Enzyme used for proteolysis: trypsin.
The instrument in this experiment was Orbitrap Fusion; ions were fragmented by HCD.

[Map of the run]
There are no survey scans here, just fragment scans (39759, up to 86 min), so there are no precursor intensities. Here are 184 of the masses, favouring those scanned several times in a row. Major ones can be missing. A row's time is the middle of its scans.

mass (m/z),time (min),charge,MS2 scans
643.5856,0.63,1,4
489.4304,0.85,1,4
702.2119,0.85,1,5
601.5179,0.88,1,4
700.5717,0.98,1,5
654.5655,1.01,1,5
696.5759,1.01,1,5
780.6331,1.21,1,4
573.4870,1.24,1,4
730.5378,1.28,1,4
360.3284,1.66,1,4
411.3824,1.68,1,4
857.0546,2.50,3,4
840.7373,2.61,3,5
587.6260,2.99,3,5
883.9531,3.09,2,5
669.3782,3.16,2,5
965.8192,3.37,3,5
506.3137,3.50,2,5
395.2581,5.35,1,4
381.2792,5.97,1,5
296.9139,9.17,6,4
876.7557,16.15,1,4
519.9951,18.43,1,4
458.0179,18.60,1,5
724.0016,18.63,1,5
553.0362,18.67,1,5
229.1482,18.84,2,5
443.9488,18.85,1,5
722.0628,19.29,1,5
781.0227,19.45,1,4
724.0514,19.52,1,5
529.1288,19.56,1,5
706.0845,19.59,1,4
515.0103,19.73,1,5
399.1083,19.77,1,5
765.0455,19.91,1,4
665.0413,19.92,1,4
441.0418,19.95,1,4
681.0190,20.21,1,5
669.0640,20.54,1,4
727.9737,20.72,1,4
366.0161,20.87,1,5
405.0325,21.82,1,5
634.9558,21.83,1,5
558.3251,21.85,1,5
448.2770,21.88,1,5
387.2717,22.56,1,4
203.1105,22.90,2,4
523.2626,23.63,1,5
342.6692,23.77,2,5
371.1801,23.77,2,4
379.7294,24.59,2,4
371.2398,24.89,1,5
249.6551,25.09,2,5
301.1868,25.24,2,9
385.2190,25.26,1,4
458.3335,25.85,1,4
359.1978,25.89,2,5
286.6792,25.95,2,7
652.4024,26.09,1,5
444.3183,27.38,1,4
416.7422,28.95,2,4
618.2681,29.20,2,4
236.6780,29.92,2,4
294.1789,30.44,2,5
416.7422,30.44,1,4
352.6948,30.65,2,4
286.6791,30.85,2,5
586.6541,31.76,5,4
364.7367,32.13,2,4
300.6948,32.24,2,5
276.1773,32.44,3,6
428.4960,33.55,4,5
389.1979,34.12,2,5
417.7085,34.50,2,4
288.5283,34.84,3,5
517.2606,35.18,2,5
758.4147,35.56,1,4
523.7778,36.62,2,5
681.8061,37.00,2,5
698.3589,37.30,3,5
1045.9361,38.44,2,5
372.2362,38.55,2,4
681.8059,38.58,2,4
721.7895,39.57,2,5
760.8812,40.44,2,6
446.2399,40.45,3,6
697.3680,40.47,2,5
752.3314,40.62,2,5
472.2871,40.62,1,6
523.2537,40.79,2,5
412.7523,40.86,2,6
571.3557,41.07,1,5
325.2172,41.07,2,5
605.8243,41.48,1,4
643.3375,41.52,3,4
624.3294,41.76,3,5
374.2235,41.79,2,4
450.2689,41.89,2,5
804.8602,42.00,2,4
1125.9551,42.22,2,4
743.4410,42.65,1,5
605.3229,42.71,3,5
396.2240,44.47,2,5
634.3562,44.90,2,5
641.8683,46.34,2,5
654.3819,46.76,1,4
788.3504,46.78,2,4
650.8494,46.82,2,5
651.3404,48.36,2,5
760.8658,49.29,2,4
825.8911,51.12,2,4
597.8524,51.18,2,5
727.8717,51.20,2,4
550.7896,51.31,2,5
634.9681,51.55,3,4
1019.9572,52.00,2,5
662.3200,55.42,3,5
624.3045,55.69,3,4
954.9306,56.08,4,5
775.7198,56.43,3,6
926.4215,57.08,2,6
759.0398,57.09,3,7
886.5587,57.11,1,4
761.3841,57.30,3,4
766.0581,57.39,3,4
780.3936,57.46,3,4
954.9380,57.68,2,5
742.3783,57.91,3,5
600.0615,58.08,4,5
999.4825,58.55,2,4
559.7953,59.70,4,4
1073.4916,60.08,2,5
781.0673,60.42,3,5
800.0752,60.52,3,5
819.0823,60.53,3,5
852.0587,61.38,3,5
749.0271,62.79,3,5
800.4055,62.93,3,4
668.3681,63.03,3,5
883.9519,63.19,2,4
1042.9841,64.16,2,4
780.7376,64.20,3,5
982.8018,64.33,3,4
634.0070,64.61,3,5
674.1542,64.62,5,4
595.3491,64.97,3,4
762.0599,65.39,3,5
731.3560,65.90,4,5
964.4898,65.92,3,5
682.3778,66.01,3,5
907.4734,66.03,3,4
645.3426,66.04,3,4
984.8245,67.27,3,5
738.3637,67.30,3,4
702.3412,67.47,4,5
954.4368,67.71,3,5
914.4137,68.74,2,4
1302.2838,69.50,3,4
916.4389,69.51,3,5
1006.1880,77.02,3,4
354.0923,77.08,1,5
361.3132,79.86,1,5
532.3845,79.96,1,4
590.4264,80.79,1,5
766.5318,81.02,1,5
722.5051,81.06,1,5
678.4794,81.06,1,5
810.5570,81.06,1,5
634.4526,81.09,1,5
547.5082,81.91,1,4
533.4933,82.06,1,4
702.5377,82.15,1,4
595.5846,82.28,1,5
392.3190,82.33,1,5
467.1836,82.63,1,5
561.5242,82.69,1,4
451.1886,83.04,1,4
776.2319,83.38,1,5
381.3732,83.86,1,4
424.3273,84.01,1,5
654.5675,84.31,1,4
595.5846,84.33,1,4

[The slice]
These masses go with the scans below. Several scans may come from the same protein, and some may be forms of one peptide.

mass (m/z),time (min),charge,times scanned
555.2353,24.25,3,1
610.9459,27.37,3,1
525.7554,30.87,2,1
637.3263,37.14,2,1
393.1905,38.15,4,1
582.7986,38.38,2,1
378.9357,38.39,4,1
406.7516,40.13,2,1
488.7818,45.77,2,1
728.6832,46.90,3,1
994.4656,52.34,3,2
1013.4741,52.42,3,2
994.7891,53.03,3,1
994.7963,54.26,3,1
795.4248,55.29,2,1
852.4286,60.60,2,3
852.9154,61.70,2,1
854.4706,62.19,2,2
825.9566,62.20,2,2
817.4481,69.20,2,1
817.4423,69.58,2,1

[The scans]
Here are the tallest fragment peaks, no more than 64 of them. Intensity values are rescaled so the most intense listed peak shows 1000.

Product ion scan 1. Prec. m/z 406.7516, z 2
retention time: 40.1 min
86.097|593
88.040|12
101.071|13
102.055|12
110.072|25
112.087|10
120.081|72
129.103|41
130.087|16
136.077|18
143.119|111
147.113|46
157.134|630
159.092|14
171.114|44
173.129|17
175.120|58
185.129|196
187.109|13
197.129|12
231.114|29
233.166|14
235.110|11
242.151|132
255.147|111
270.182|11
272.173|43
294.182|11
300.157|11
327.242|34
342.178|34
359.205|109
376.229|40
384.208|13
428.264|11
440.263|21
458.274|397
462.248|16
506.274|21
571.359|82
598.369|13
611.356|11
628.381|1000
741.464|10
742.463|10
Marked peaks: 175.120 is y1 +R; 272.173 is y2 +P; 359.205 is y3 +S; 458.274 is y4 +V; 571.359 is y5 +I; 628.381 is y6 +G; 741.464 is y7 +L; 185.129 is b2 +AL; 242.151 is b3 +G; 255.147 is y2-NH3; 342.178 is y3-NH3; 440.263 is y4-H2O; 611.356 is y6-NH3; 157.134 is a2; 143.119 is internal LG-CO; 171.114 is internal LG; 187.109 is internal VS; 270.182 is internal GIV; 86.097 is L/I immonium; 112.087 is R-NH3 immonium
Leading candidate: ALGIVSPR 0.99

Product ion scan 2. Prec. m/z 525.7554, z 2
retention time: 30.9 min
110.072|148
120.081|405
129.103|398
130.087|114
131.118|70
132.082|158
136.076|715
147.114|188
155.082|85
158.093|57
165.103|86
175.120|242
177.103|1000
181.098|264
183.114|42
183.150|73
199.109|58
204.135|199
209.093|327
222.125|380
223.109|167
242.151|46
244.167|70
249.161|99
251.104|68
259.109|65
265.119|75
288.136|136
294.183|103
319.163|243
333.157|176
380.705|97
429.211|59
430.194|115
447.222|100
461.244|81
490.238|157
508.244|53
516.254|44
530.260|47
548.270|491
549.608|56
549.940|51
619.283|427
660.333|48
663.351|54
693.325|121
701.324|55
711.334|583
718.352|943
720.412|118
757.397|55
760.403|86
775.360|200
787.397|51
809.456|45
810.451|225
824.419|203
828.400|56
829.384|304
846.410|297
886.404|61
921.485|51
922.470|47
Marked peaks: 147.114 is y1 +K; 204.135 is y2 +G; 319.163 is y3 +N(+0.98); 447.222 is y4 +Q; 548.270 is y5 +T; 711.334 is y6 +Y; 824.419 is y7 +I; 461.244 is y8(2+) +P; 129.103 is y1-H2O; 130.087 is y1-NH3; 429.211 is y4-H2O; 430.194 is y4-NH3; 530.260 is y5-H2O; 693.325 is y6-H2O; 209.093 is b2-H2O; 829.384 is b7-H2O; 886.404 is b8-H2O; 199.109 is a2; 136.076 is Y immonium
Leading candidate: EPIYTQN(+0.98)GK 0.99

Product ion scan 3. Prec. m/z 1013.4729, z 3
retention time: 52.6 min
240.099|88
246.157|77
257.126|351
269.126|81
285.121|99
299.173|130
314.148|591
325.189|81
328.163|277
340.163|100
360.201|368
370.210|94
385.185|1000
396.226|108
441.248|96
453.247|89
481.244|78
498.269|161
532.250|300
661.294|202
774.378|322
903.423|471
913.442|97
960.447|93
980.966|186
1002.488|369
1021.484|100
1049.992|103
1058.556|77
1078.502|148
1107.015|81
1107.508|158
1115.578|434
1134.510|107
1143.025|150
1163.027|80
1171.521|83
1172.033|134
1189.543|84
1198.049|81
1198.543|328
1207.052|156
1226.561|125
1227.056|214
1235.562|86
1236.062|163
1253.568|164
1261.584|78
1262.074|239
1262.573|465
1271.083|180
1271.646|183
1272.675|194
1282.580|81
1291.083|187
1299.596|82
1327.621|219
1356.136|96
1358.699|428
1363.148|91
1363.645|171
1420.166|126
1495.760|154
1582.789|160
Marked peaks: 246.157 is y2 +AR; 360.201 is y3 +N; 532.250 is y5 +GD; 661.294 is y6 +E; 774.378 is y7 +L; 903.423 is y8 +E; 1002.488 is y9 +V; 1115.578 is y10 +L; 1358.699 is y13 +SGV; 1495.760 is y14 +H; 1582.789 is y15 +S; 913.442 is y17(2+) +NE; 1021.484 is y19(2+) +SE; 1078.502 is y20(2+) +N; 1143.025 is y21(2+) +E; 1207.052 is y22(2+) +Q; 1271.083 is y23(2+) +Q; 1327.621 is y24(2+) +L; 1363.148 is y25(2+) +A; 1420.166 is y26(2+) +N; 314.148 is b3 +(+57.02)-AAN; 385.185 is b4 +A; 498.269 is b5 +L; 1134.510 is y21-NH3(2+); 1198.049 is y22-H2O(2+); 1198.543 is y22-NH3(2+); 1262.074 is y23-H2O(2+); 1262.573 is y23-NH3(2+); 481.244 is b5-NH3; 257.126 is internal QQ; 299.173 is internal NAL; 370.210 is internal LQQ; 441.248 is internal ALQQ; 1363.645 is y25(2+) iso1
Leading candidate: (+57.02)-AANALQQENSENESHSGVLVELEGDNAR 0.60

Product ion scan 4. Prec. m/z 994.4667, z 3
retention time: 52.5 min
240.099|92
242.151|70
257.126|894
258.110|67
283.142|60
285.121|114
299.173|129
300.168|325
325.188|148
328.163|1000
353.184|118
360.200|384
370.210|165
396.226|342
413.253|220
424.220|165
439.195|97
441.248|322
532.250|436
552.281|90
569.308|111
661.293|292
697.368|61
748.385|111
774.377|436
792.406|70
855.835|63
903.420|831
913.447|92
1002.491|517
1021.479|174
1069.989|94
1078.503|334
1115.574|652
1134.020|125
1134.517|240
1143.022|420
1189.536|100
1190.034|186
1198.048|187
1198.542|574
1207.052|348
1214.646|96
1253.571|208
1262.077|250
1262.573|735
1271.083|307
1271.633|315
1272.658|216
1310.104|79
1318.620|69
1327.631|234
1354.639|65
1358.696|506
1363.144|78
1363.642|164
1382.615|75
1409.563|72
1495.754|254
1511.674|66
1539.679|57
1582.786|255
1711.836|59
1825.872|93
Marked peaks: 360.200 is y3 +NAR; 532.250 is y5 +GD; 661.293 is y6 +E; 774.377 is y7 +L; 903.420 is y8 +E; 1002.491 is y9 +V; 1115.574 is y10 +L; 1214.646 is y11 +V; 1358.696 is y13 +SG; 1495.754 is y14 +H; 748.385 is y14(2+); 1582.786 is y15 +S; 1711.836 is y16 +E; 1825.872 is y17 +N; 913.447 is y17(2+); 1021.479 is y19(2+) +SE; 1078.503 is y20(2+) +N; 1143.022 is y21(2+) +E; 1207.052 is y22(2+) +Q; 1271.083 is y23(2+) +Q; 1327.631 is y24(2+) +L; 1363.144 is y25(2+) +A; 257.126 is b3 +AAN; 328.163 is b4 +A; 441.248 is b5 +L; 569.308 is b6 +Q; 697.368 is b7 +Q; 1069.989 is y20-NH3(2+); 1134.020 is y21-H2O(2+); 1134.517 is y21-NH3(2+); 1198.048 is y22-H2O(2+); 1198.542 is y22-NH3(2+); 1262.077 is y23-H2O(2+); 1262.573 is y23-NH3(2+); 1318.620 is y24-H2O(2+); 1354.639 is y25-NH3(2+); 240.099 is b3-NH3; 424.220 is b5-NH3; 552.281 is b6-NH3; 300.168 is a4; 413.253 is a5; 242.151 is internal LQ; 258.110 is internal QE; 299.173 is internal NAL; 370.210 is internal LQQ; 1363.642 is y25(2+) iso1
Leading candidate: AANALQQENSENESHSGVLVELEGDNAR 0.99

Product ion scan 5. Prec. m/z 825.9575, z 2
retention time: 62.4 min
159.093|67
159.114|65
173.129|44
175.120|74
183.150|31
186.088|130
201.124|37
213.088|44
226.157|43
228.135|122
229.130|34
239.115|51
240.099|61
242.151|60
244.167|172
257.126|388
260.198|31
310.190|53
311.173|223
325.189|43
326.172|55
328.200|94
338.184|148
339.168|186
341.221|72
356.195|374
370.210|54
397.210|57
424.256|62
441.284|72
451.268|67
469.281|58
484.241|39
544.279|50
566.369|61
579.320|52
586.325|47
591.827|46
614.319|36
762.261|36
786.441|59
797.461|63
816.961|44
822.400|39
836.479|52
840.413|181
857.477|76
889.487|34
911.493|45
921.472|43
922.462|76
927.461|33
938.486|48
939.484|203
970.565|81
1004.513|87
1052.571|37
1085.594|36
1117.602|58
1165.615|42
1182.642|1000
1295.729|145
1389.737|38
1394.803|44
Marked peaks: 244.167 is y2 +PK; 586.325 is y5 +NEV; 786.441 is y7 +SL; 857.477 is y8 +A; 970.565 is y9 +I; 1085.594 is y10 +D; 1182.642 is y11 +P; 591.827 is y11(2+); 1295.729 is y12 +I; 1394.803 is y13 +V; 186.088 is b2 +QG; 257.126 is b3 +A; 356.195 is b4 +V; 469.281 is b5 +I; 226.157 is y2-H2O; 1165.615 is y11-NH3; 239.115 is b3-H2O; 240.099 is b3-NH3; 338.184 is b4-H2O; 339.168 is b4-NH3; 451.268 is b5-H2O; 1389.737 is b14-H2O; 229.130 is a3; 328.200 is a4; 441.284 is a5; 816.961 is parent-H2O(2+); 173.129 is internal SL-CO; 201.124 is internal SL; 213.088 is internal PD; 228.135 is internal LN; 326.172 is internal IPD; 341.221 is internal GAVI; 397.210 is internal PDIA; 484.241 is internal PDIAS
Leading candidate: QGAVIPDIASLNEVPK 0.99

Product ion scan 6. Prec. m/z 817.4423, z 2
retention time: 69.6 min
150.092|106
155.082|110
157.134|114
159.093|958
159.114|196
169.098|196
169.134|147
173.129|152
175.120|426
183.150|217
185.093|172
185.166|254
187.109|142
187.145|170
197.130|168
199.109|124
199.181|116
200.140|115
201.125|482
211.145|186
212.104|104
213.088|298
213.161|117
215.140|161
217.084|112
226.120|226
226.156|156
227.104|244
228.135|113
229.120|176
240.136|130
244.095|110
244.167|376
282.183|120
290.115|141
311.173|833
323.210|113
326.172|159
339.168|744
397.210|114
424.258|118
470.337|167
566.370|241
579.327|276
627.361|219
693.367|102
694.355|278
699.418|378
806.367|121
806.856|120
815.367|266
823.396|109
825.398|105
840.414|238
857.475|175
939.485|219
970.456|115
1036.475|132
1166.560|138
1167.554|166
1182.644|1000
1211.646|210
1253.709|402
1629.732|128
Relative to scan 5, the neutral mass is about 17.03 Da lighter. Recurring here: scan 5's y2, y8 and y11. Moved by the same mass: scan 5's b4 to 339.168.
Marked peaks: 244.167 is y2 +PK; 857.475 is y8; 1182.644 is y11 +PDI; 339.168 is b4; 226.156 is y2-H2O; 212.104 is a3; 311.173 is a4
Leading candidate: (-17.03)-QGAVIPDIASLNEVPK 0.70

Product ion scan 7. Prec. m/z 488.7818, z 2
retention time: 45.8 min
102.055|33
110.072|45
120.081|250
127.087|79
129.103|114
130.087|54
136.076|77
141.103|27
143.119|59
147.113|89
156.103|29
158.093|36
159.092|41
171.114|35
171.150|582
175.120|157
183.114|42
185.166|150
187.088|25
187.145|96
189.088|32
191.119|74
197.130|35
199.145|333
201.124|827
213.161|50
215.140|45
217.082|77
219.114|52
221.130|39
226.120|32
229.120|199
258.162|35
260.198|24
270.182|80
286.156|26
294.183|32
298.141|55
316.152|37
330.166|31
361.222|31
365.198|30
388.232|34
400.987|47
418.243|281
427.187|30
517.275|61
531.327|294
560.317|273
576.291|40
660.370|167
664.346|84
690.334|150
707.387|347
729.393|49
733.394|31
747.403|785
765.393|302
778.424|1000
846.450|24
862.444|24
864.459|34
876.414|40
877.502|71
Marked peaks: 175.120 is y1 +R; 560.317 is y5; 707.387 is y6 +F; 778.424 is y7 +A; 199.145 is b2 +VV; 270.182 is b3 +A; 158.093 is y1-NH3; 171.150 is a2; 120.081 is F immonium
Leading candidate: VVAFASNLR 0.99
Probably mixed in: DLSELGSVR/2 at m/z 488.26, with 229.120 is b2; 316.152 is b3; 361.222 is y3; 418.243 is y4; 531.327 is y5; 660.370 is y6; 747.403 is y7

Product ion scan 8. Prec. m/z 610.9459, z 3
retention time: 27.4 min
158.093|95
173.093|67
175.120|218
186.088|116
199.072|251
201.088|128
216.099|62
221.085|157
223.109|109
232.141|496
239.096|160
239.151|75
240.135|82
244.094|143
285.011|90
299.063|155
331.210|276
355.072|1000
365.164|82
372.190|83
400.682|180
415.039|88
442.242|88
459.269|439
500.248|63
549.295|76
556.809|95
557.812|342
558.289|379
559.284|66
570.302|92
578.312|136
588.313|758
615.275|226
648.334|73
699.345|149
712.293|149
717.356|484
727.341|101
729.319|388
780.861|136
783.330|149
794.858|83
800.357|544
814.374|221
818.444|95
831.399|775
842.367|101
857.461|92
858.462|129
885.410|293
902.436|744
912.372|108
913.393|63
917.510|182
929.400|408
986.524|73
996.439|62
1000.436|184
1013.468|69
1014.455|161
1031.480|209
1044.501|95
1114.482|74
Marked peaks: 175.120 is y1 +R; 232.141 is y2 +G; 331.210 is y3 +V; 459.269 is y4 +Q; 588.313 is y5 +E; 717.356 is y6 +E; 831.399 is y7 +N; 902.436 is y8 +A; 1031.480 is y9 +E; 372.190 is b3 +KQD; 500.248 is b4 +Q; 615.275 is b5 +D; 729.319 is b6 +N; 365.164 is b6(2+); 800.357 is b7 +A; 400.682 is b7(2+); 929.400 is b8 +E; 1000.436 is b9 +A; 1114.482 is b10 +N; 158.093 is y1-NH3; 442.242 is y4-NH3; 570.302 is y5-H2O; 699.345 is y6-H2O; 814.374 is y7-NH3; 885.410 is y8-NH3; 1013.468 is y9-H2O; 1014.455 is y9-NH3; 239.151 is b2-H2O; 240.135 is b2-NH3; 712.293 is b6-NH3; 783.330 is b7-NH3; 912.372 is b8-NH3; 173.093 is internal AE-CO; 186.088 is internal NA; 201.088 is internal AE; 216.099 is internal QD-CO; 244.094 is internal QD
Leading candidate: KQDQDNAEANEEQVGR 0.99

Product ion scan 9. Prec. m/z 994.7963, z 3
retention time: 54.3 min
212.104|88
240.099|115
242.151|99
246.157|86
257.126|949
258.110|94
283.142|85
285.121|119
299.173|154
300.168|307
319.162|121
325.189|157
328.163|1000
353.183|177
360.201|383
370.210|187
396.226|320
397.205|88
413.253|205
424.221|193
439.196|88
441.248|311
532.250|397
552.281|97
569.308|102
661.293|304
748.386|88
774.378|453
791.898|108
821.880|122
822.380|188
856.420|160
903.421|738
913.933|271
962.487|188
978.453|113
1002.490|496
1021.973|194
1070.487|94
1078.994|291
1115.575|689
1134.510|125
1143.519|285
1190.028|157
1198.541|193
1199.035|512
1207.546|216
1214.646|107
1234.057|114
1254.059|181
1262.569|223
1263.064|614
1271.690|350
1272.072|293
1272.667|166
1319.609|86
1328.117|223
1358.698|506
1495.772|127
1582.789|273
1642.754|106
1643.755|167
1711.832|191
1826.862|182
Relative to scan 4, this peptide measures about 0.99 Da heavier. Recurring here: scan 4's y8, y9, y10, y11, y13, y14(2+), y15 and y16. Shifted by that mass, divided by the ion's charge: that scan's y17 to 1826.862, y17(2+) to 913.933, y19(2+) to 1021.973, y20(2+) to 1078.994, y21(2+) to 1143.519.
Marked peaks: 246.157 is y2 +AR; 360.201 is y3 +N; 532.250 is y5 +GD; 661.293 is y6 +E; 774.378 is y7 +L; 903.421 is y8 +E; 1002.490 is y9 +V; 1115.575 is y10 +L; 1214.646 is y11 +V; 1358.698 is y13 +SG; 748.386 is y14(2+) +H; 1582.789 is y15 +S; 791.898 is y15(2+); 1711.832 is y16 +E; 856.420 is y16(2+); 1826.862 is y17 +N(+0.98); 913.933 is y17(2+); 978.453 is y18(2+) +E; 1021.973 is y19(2+) +S; 1078.994 is y20(2+) +N; 1143.519 is y21(2+) +E; 1207.546 is y22(2+) +Q; 1328.117 is y24(2+) +LQ; 257.126 is b3 +AAN; 328.163 is b4 +A; 441.248 is b5 +L; 569.308 is b6 +Q; 1070.487 is y20-NH3(2+); 1134.510 is y21-H2O(2+); 1198.541 is y22-H2O(2+); 1199.035 is y22-NH3(2+); 1262.569 is y23-H2O(2+); 1263.064 is y23-NH3(2+); 1319.609 is y24-NH3(2+); 240.099 is b3-NH3; 424.221 is b5-NH3; 552.281 is b6-NH3; 300.168 is a4; 413.253 is a5; 242.151 is internal LQ; 258.110 is internal QE; 299.173 is internal NAL; 370.210 is internal LQQ
Leading candidate: AANALQQENSEN(+0.98)ESHSGVLVELEGDNAR 0.99

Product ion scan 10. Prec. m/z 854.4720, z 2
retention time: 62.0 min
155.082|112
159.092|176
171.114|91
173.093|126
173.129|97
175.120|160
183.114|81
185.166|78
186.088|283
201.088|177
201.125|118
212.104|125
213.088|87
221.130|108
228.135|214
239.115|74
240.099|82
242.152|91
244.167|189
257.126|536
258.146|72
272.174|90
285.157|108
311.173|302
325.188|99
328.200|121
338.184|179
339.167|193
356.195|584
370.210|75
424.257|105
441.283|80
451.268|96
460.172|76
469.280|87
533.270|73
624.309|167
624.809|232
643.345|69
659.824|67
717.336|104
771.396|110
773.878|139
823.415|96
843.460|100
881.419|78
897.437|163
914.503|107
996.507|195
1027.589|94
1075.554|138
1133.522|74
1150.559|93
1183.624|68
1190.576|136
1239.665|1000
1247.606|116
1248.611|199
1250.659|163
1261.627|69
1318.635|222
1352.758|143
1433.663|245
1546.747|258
Relative to scan 5, this peptide measures about 57.03 Da heavier. Recurring here: that scan's b2, b3, b4, b5 and y2. Moved by the same mass: scan 5's y5 to 643.345, y7 to 843.460, y8 to 914.503, y9 to 1027.589, y11 to 1239.665.
Marked peaks: 244.167 is y2 +PK; 643.345 is y5 +NE(+57.02)V; 843.460 is y7 +SL; 914.503 is y8 +A; 1027.589 is y9 +I; 1239.665 is y11 +PD; 1352.758 is y12 +I; 186.088 is b2 +QG; 257.126 is b3 +A; 356.195 is b4 +V; 469.280 is b5 +I; 239.115 is b3-H2O; 240.099 is b3-NH3; 338.184 is b4-H2O; 339.167 is b4-NH3; 451.268 is b5-H2O; 328.200 is a4; 441.283 is a5; 228.135 is internal GAV
Leading candidate: QGAVIPDIASLNE(+57.02)VPK 0.70

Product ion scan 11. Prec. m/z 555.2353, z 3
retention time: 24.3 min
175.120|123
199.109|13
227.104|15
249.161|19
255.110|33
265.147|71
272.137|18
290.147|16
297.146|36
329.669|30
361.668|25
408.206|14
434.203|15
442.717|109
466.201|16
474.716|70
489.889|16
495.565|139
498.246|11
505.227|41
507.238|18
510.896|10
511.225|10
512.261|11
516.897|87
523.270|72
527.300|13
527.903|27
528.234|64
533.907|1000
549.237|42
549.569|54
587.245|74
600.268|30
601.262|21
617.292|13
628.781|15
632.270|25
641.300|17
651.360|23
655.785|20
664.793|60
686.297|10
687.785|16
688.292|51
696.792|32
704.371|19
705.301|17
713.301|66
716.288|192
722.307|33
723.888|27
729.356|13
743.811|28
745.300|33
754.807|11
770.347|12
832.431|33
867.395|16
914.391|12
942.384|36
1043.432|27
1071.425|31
Marked peaks: 175.120 is y1 +R; 290.147 is y2 +D; 297.146 is y4(2+) +M(+15.99)R; 361.668 is y5(2+) +E; 474.716 is y7(2+) +PE; 632.270 is y10(2+) +GEE; 696.792 is y11(2+) +E; 516.897 is y12(3+) +R; 272.137 is b2 +DR; 587.245 is b5 +EGE; 716.288 is b6 +E; 942.384 is b8 +PE; 1071.425 is b9 +E; 687.785 is b11(2+) +M(+15.99)R; 745.300 is b12(2+) +D; 265.147 is y4-CH4SO(2+); 705.301 is y5-NH3; 329.669 is y5-CH4SO(2+); 442.717 is y7-CH4SO(2+); 466.201 is y7-NH3(2+); 600.268 is y10-CH4SO(2+); 664.793 is y11-CH4SO(2+); 255.110 is b2-NH3; 688.292 is a6; 914.391 is a8; 1043.432 is a9; 533.907 is parent-CH4SO(3+); 549.237 is parent-H2O(3+); 549.569 is parent-NH3(3+)
Leading candidate: DREGEEPEEM(+15.99)RDR 0.99

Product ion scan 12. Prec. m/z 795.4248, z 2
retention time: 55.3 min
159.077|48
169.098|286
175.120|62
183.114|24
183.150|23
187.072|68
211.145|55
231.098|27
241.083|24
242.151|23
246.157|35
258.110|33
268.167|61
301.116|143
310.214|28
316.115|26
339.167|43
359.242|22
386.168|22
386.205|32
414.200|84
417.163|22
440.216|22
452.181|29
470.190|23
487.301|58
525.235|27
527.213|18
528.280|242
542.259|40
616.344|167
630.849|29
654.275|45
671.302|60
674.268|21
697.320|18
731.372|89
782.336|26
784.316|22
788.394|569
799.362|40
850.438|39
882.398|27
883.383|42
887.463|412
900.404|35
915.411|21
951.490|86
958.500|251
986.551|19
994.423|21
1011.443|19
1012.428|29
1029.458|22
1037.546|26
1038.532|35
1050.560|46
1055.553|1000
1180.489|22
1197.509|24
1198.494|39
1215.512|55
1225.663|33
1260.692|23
Marked peaks: no assignments
Leading candidate: unknown

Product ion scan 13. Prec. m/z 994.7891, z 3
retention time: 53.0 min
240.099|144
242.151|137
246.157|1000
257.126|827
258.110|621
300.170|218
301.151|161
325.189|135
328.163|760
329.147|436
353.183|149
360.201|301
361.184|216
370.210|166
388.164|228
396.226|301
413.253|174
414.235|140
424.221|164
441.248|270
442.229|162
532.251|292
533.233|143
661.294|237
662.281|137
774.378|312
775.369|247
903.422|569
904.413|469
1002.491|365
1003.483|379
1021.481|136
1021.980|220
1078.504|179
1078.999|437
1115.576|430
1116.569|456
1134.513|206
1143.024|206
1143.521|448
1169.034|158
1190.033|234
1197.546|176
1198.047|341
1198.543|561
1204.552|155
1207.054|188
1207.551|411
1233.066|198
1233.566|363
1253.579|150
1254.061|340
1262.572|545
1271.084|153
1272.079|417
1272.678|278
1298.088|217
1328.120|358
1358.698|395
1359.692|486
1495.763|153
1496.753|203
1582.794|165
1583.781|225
Marked peaks: 246.157 is y2 +AR; 360.201 is y3 +N; 532.251 is y5 +GD; 661.294 is y6 +E; 774.378 is y7 +L; 903.422 is y8 +E; 1002.491 is y9 +V; 1115.576 is y10 +L; 1358.698 is y13 +SGV; 1495.763 is y14 +H; 1582.794 is y15 +S; 1021.481 is y19(2+); 1078.999 is y20(2+) +N(+0.98); 1143.521 is y21(2+) +E; 1207.551 is y22(2+) +Q; 1328.120 is y24(2+) +LQ; 257.126 is b3 +AAN; 328.163 is b4 +A; 441.248 is b5 +L; 1134.513 is y21-H2O(2+); 1198.543 is y22-H2O(2+); 1262.572 is y23-H2O(2+); 240.099 is b3-NH3; 424.221 is b5-NH3; 300.170 is a4; 413.253 is a5; 242.151 is internal LQ; 258.110 is internal QE; 370.210 is internal LQQ; 1021.980 is y19(2+) iso1; 1359.692 is y13 iso1
Leading candidate: AANALQQEN(+0.98)SENESHSGVLVELEGDNAR 0.45; else AAN(+0.98)ALQQENSENESHSGVLVELEGDNAR 0.20; else AANALQQ(+0.98)ENSENESHSGVLVELEGDNAR 0.10; else AANALQQENSEN(+0.98)ESHSGVLVELEGDNAR 0.10

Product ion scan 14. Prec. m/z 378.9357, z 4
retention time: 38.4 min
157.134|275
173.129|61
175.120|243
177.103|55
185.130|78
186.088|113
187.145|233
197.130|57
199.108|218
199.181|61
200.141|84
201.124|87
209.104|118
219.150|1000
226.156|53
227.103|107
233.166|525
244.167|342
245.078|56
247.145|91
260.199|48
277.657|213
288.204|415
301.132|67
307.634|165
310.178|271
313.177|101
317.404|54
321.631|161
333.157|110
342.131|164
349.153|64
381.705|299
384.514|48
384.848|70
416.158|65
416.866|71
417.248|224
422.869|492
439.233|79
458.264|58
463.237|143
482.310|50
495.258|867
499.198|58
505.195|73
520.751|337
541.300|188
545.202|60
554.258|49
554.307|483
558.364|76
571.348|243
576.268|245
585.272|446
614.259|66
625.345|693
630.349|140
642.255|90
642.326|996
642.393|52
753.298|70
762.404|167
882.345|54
Marked peaks: 175.120 is y1 +R; 288.204 is y2 +I; 417.248 is y3 +E; 554.307 is y4 +H; 277.657 is y4(2+); 625.345 is y5 +A; 313.177 is y5(2+); 762.404 is y6 +H; 381.705 is y6(2+); 463.237 is y7(2+) +Y; 520.751 is y8(2+) +D; 585.272 is y9(2+) +E; 422.869 is y10(3+) +P; 317.404 is y10(4+); 247.145 is b2 +FV; 576.268 is y9-H2O(2+); 219.150 is a2; 197.130 is internal VP; 199.108 is internal PE-CO; 209.104 is internal HA; 227.103 is internal PE; 245.078 is internal ED; 301.132 is internal YH; 342.131 is internal PED; 416.158 is internal DYH; 505.195 is internal PEDY; 545.202 is internal EDYH; 642.255 is internal PEDYH
Leading candidate: FVPEDYHAHEIR 0.99

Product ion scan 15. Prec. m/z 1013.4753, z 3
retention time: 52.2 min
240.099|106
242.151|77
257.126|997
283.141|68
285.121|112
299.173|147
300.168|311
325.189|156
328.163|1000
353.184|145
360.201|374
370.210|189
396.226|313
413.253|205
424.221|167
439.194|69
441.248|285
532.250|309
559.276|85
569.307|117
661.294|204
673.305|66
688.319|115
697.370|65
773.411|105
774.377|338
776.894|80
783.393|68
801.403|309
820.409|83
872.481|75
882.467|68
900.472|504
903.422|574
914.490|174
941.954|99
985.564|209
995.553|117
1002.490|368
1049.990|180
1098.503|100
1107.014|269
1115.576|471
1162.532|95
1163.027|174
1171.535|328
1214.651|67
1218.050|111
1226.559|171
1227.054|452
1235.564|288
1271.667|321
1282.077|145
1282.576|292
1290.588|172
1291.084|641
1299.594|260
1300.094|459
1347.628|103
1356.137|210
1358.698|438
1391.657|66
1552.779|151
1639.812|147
Relative to scan 4, the neutral mass is about 57.03 Da heavier. The peaks in common include that scan's y5, y6, y7, y8, y9, y10, y11 and y13. Moved by the same mass, divided by the ion's charge: that scan's y14 to 1552.779, y14(2+) to 776.894, y15 to 1639.812, y17(2+) to 941.954, y19(2+) to 1049.990.
Marked peaks: 360.201 is y3 +NAR; 532.250 is y5 +GD; 661.294 is y6 +E; 774.377 is y7 +L; 903.422 is y8 +E; 1002.490 is y9 +V; 1115.576 is y10 +L; 1214.651 is y11 +V; 1271.667 is y12 +G; 1358.698 is y13 +S; 1552.779 is y14 +H(+57.02); 776.894 is y14(2+); 1639.812 is y15 +S; 820.409 is y15(2+); 941.954 is y17(2+) +NE; 1049.990 is y19(2+) +SE; 1107.014 is y20(2+) +N; 1171.535 is y21(2+) +E; 1235.564 is y22(2+) +Q; 1299.594 is y23(2+) +Q; 1356.137 is y24(2+) +L; 1391.657 is y25(2+) +A; 257.126 is b3 +AAN; 328.163 is b4 +A; 441.248 is b5 +L; 569.307 is b6 +Q; 697.370 is b7 +Q; 1098.503 is y20-NH3(2+); 1162.532 is y21-H2O(2+); 1163.027 is y21-NH3(2+); 1226.559 is y22-H2O(2+); 1227.054 is y22-NH3(2+); 1290.588 is y23-H2O(2+); 1291.084 is y23-NH3(2+); 1347.628 is y24-NH3(2+); 240.099 is b3-NH3; 424.221 is b5-NH3; 300.168 is a4; 413.253 is a5; 242.151 is internal LQ; 299.173 is internal NAL; 370.210 is internal LQQ; 1300.094 is y23(2+) iso1
Leading candidate: AANALQQENSENESH(+57.02)SGVLVELEGDNAR 0.90

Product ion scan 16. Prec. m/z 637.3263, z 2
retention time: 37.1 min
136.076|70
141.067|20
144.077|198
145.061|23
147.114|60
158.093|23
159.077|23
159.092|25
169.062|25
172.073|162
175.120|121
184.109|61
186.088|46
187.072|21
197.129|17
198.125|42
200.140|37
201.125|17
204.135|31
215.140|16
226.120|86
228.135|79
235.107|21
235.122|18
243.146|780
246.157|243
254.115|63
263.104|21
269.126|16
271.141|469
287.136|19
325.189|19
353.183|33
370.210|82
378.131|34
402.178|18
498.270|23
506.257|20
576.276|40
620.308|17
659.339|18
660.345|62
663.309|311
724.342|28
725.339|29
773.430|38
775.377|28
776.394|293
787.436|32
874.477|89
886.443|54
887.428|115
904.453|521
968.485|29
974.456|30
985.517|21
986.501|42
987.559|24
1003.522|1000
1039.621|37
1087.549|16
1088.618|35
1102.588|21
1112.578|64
Marked peaks: 175.120 is y1 +R; 246.157 is y2 +A; 576.276 is y5 +NTD; 663.309 is y6 +S; 776.394 is y7 +I; 904.453 is y8 +Q; 1003.522 is y9 +V; 1102.588 is y10 +V; 172.073 is b1 +(+57.02)-N; 271.141 is b2 +V; 370.210 is b3 +V; 498.270 is b4 +Q; 158.093 is y1-NH3; 886.443 is y8-H2O; 887.428 is y8-NH3; 985.517 is y9-H2O; 986.501 is y9-NH3; 254.115 is b2-NH3; 353.183 is b3-NH3; 144.077 is a1; 243.146 is a2; 159.077 is internal DA-CO; 187.072 is internal DA; 200.140 is internal VQ-CO; 201.125 is internal IS; 228.135 is internal VQ
Leading candidate: (+57.02)-NVVQISNTDAR 0.85

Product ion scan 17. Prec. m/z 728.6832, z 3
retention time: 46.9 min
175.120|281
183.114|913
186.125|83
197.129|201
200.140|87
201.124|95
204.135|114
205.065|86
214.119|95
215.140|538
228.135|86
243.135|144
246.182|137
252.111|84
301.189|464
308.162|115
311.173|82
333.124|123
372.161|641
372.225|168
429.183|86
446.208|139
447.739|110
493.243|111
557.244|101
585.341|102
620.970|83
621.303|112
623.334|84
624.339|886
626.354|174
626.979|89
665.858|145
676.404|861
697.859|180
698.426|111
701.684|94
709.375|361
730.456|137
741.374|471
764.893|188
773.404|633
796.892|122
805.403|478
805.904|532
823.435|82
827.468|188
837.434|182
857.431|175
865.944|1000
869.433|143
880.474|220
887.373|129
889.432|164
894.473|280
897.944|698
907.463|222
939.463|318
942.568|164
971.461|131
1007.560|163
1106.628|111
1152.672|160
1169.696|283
Marked peaks: 175.120 is y1 +R; 880.474 is y7; 624.339 is y10(2+) +PNR; 697.859 is y11(2+) +M(+15.99); 741.374 is y12(2+) +S; 805.403 is y13(2+) +Q; 869.433 is y14(2+) +Q; 897.944 is y15(2+) +G; 971.461 is y16(2+) +M(+15.99); 243.135 is b2 +EL; 665.858 is y11-CH4SO(2+); 709.375 is y12-CH4SO(2+); 773.404 is y13-CH4SO(2+); 796.892 is y13-NH3(2+); 837.434 is y14-CH4SO(2+); 865.944 is y15-CH4SO(2+); 889.432 is y15-NH3(2+); 939.463 is y16-CH4SO(2+); 372.161 is b3-H2O; 429.183 is b4-H2O; 557.244 is b5-H2O; 215.140 is a2; 333.124 is internal M(+15.99)GQ; 446.208 is internal LM(+15.99)GQ; 805.904 is y13(2+) iso1
Leading candidate: ELM(+15.99)GQQSM(+15.99)PNRPNYIAFR 0.99

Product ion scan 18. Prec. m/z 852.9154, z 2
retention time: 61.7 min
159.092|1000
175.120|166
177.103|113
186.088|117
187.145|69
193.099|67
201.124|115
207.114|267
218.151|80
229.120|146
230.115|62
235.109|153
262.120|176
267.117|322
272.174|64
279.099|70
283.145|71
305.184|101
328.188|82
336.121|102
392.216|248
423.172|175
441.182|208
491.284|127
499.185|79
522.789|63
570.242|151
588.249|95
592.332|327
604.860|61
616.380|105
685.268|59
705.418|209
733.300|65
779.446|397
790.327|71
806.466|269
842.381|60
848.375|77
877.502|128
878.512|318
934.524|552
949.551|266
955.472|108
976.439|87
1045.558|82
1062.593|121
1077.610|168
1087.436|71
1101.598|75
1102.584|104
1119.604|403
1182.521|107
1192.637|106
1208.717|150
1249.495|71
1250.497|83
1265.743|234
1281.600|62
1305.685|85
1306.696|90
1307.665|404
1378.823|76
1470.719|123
Marked peaks: 175.120 is y1 +R; 616.380 is y5; 779.446 is y6 +Y; 878.512 is y7 +V; 949.551 is y8 +A; 1077.610 is y9 +Q; 1192.637 is y10 +D; 1307.665 is y11 +N(+0.98); 1470.719 is y12 +Y; 235.109 is b2 +SF; 207.114 is a2
Leading candidate: SFYN(+0.98)DQAVYSQLIR 0.90

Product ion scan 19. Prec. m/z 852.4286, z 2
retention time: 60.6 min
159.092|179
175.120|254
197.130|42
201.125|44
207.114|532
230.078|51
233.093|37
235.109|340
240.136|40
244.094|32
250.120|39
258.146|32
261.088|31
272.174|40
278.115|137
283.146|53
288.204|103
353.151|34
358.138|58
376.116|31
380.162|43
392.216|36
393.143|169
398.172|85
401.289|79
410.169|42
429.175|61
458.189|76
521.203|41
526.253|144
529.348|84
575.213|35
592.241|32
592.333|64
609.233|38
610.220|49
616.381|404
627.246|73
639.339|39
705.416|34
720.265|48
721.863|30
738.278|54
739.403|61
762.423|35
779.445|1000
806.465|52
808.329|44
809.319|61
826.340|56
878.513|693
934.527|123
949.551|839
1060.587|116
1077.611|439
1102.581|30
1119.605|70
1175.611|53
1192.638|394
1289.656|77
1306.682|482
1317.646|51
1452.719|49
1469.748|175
Relative to scan 18, the neutral mass is about 0.97 Da lighter. Shared peaks include that scan's b2, y1, y5, y6, y7, y8, y9 and y10. Shifted by that mass: scan 18's y11 to 1306.682, y12 to 1469.748.
Marked peaks: 175.120 is y1 +R; 288.204 is y2 +I; 401.289 is y3 +L; 529.348 is y4 +Q; 616.381 is y5 +S; 779.445 is y6 +Y; 878.513 is y7 +V; 949.551 is y8 +A; 1077.611 is y9 +Q; 1192.638 is y10 +D; 1306.682 is y11 +N; 1469.748 is y12 +Y; 235.109 is b2 +SF; 398.172 is b3 +Y; 627.246 is b5 +ND; 826.340 is b7 +QA; 762.423 is y6-NH3; 1060.587 is y9-NH3; 1175.611 is y10-NH3; 1289.656 is y11-NH3; 1452.719 is y12-NH3; 380.162 is b3-H2O; 609.233 is b5-H2O; 610.220 is b5-NH3; 738.278 is b6-NH3; 808.329 is b7-H2O; 809.319 is b7-NH3; 207.114 is a2; 230.078 is internal ND; 244.094 is internal DQ; 250.120 is internal YN-CO; 278.115 is internal YN; 358.138 is internal NDQ; 393.143 is internal YND; 429.175 is internal NDQA; 521.203 is internal YNDQ
Leading candidate: SFYNDQAVYSQLIR 0.90

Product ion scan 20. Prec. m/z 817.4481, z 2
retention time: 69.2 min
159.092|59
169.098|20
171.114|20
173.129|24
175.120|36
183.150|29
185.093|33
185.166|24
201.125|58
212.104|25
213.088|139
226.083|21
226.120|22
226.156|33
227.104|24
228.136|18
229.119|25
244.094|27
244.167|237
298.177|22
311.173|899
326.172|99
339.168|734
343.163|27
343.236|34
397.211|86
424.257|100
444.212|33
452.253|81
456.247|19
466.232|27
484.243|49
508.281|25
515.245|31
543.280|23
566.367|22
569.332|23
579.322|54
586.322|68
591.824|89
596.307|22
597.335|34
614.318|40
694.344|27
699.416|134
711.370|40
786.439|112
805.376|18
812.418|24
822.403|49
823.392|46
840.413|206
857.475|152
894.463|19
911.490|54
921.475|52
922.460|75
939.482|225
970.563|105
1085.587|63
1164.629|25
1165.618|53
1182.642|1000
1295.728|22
Compared with scan 5, this peptide measures about 17.02 Da lighter. Shared peaks include scan 5's y5, y7, y8, y9, y10, y11, y11(2+) and y12. Moved by the same mass: that scan's b4 to 339.168, b5 to 452.253.
Marked peaks: 244.167 is y2 +PK; 343.236 is y3 +V; 586.322 is y5 +NE; 786.439 is y7 +SL; 857.475 is y8 +A; 970.563 is y9 +I; 1085.587 is y10 +D; 1182.642 is y11 +P; 591.824 is y11(2+); 1295.728 is y12 +I; 339.168 is b4; 452.253 is b5 +I; 226.156 is y2-H2O; 1164.629 is y11-H2O; 1165.618 is y11-NH3; 212.104 is a3; 311.173 is a4; 424.257 is a5; 171.114 is internal AV; 173.129 is internal SL-CO; 185.093 is internal PD-CO; 201.125 is internal SL; 213.088 is internal PD; 226.083 is internal NE-H2O; 228.136 is internal LN; 229.119 is internal DI; 244.094 is internal NE; 326.172 is internal IPD; 343.163 is internal NEV; 397.211 is internal PDIA; 444.212 is internal SLNE; 456.247 is internal LNEV; 484.243 is internal PDIAS
Leading candidate: (-17.03)-QGAVIPDIASLNEVPK 0.99

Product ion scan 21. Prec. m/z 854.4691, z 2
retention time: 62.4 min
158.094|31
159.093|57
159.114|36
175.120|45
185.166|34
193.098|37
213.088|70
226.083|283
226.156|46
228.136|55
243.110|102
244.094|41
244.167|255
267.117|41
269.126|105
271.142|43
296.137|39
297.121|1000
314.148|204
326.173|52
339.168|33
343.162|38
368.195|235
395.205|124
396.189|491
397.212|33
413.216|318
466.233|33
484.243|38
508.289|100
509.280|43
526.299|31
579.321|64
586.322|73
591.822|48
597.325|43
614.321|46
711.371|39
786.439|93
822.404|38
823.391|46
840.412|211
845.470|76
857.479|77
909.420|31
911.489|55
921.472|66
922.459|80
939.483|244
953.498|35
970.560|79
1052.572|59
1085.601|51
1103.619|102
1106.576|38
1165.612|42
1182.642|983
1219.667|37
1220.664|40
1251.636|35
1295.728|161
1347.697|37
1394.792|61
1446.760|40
Marked peaks: no assignments
Leading candidate: no confident match

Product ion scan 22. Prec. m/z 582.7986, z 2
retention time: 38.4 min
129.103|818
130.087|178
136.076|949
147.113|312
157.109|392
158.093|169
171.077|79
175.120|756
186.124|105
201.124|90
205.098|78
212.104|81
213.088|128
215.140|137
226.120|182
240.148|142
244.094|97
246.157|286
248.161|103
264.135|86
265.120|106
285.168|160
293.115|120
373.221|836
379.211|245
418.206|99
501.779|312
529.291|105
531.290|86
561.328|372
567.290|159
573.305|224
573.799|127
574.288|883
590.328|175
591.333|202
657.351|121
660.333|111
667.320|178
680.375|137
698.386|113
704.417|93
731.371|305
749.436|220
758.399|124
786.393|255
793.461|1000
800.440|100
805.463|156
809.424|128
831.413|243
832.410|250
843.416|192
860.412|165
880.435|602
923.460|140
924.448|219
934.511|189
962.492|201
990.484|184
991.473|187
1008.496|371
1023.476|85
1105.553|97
Marked peaks: 175.120 is y1 +R; 379.211 is y3 +GF; 880.435 is y7; 1008.496 is y8 +Q; 285.168 is b2 +RQ; 529.291 is b4 +PF; 657.351 is b5 +Q; 786.393 is b6 +E; 843.416 is b7 +G; 990.484 is b8 +F; 157.109 is y1-H2O; 158.093 is y1-NH3; 991.473 is y8-NH3; 758.399 is a6; 962.492 is a8; 573.799 is parent-H2O(2+); 574.288 is parent-NH3(2+)
Leading candidate: RQPFQEGFR 0.99

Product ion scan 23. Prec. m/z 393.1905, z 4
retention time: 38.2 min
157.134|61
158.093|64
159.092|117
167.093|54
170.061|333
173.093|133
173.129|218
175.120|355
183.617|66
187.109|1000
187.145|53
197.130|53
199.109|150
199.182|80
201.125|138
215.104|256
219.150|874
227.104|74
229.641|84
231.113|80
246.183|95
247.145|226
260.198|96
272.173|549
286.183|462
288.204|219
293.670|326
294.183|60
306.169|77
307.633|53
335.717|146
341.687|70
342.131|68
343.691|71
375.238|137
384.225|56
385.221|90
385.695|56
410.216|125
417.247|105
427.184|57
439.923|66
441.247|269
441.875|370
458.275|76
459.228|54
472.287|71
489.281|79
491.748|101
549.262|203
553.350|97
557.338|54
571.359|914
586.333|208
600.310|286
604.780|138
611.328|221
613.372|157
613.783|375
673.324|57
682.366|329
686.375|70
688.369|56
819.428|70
Against scan 14, this peptide measures about 57.02 Da heavier. Recurring here: that scan's b2, y1, y2 and y3. Moved by the same mass, divided by the ion's charge: scan 14's y4 to 611.328, y4(2+) to 306.169, y5 to 682.366, y5(2+) to 341.687, y6 to 819.428.
Marked peaks: 175.120 is y1 +R; 288.204 is y2 +I; 417.247 is y3 +E; 611.328 is y4 +H(+57.02); 306.169 is y4(2+); 682.366 is y5 +A; 341.687 is y5(2+); 819.428 is y6 +H; 410.216 is y6(2+); 491.748 is y7(2+) +Y; 549.262 is y8(2+) +D; 613.783 is y9(2+) +E; 441.875 is y10(3+) +P; 247.145 is b2 +FV; 158.093 is y1-NH3; 604.780 is y9-H2O(2+); 219.150 is a2; 342.131 is internal PED
Leading candidate: FVPEDYHAH(+57.02)EIR 0.90

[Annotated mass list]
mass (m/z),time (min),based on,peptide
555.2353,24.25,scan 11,DREGEEPEEM(+15.99)RDR
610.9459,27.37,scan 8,KQDQDNAEANEEQVGR
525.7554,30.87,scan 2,EPIYTQN(+0.98)GK
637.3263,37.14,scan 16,(+57.02)-NVVQISNTDAR
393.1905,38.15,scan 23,FVPEDYHAH(+57.02)EIR
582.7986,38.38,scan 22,RQPFQEGFR
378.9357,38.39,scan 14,FVPEDYHAHEIR
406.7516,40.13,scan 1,ALGIVSPR
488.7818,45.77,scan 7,VVAFASNLR
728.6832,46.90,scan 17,ELM(+15.99)GQQSM(+15.99)PNRPNYIAFR
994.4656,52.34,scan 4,AANALQQENSENESHSGVLVELEGDNAR
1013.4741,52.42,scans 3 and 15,AANALQQENSENESH(+57.02)SGVLVELEGDNAR
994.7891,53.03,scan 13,AANALQQEN(+0.98)SENESHSGVLVELEGDNAR (site uncertain)
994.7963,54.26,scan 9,AANALQQENSEN(+0.98)ESHSGVLVELEGDNAR
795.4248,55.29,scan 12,no label
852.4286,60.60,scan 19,SFYNDQAVYSQLIR
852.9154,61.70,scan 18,SFYN(+0.98)DQAVYSQLIR
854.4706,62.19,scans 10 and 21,QGAVIPDIASLNE(+57.02)VPK (uncertain)
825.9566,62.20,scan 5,QGAVIPDIASLNEVPK
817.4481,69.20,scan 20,(-17.03)-QGAVIPDIASLNEVPK
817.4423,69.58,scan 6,(-17.03)-QGAVIPDIASLNEVPK (uncertain)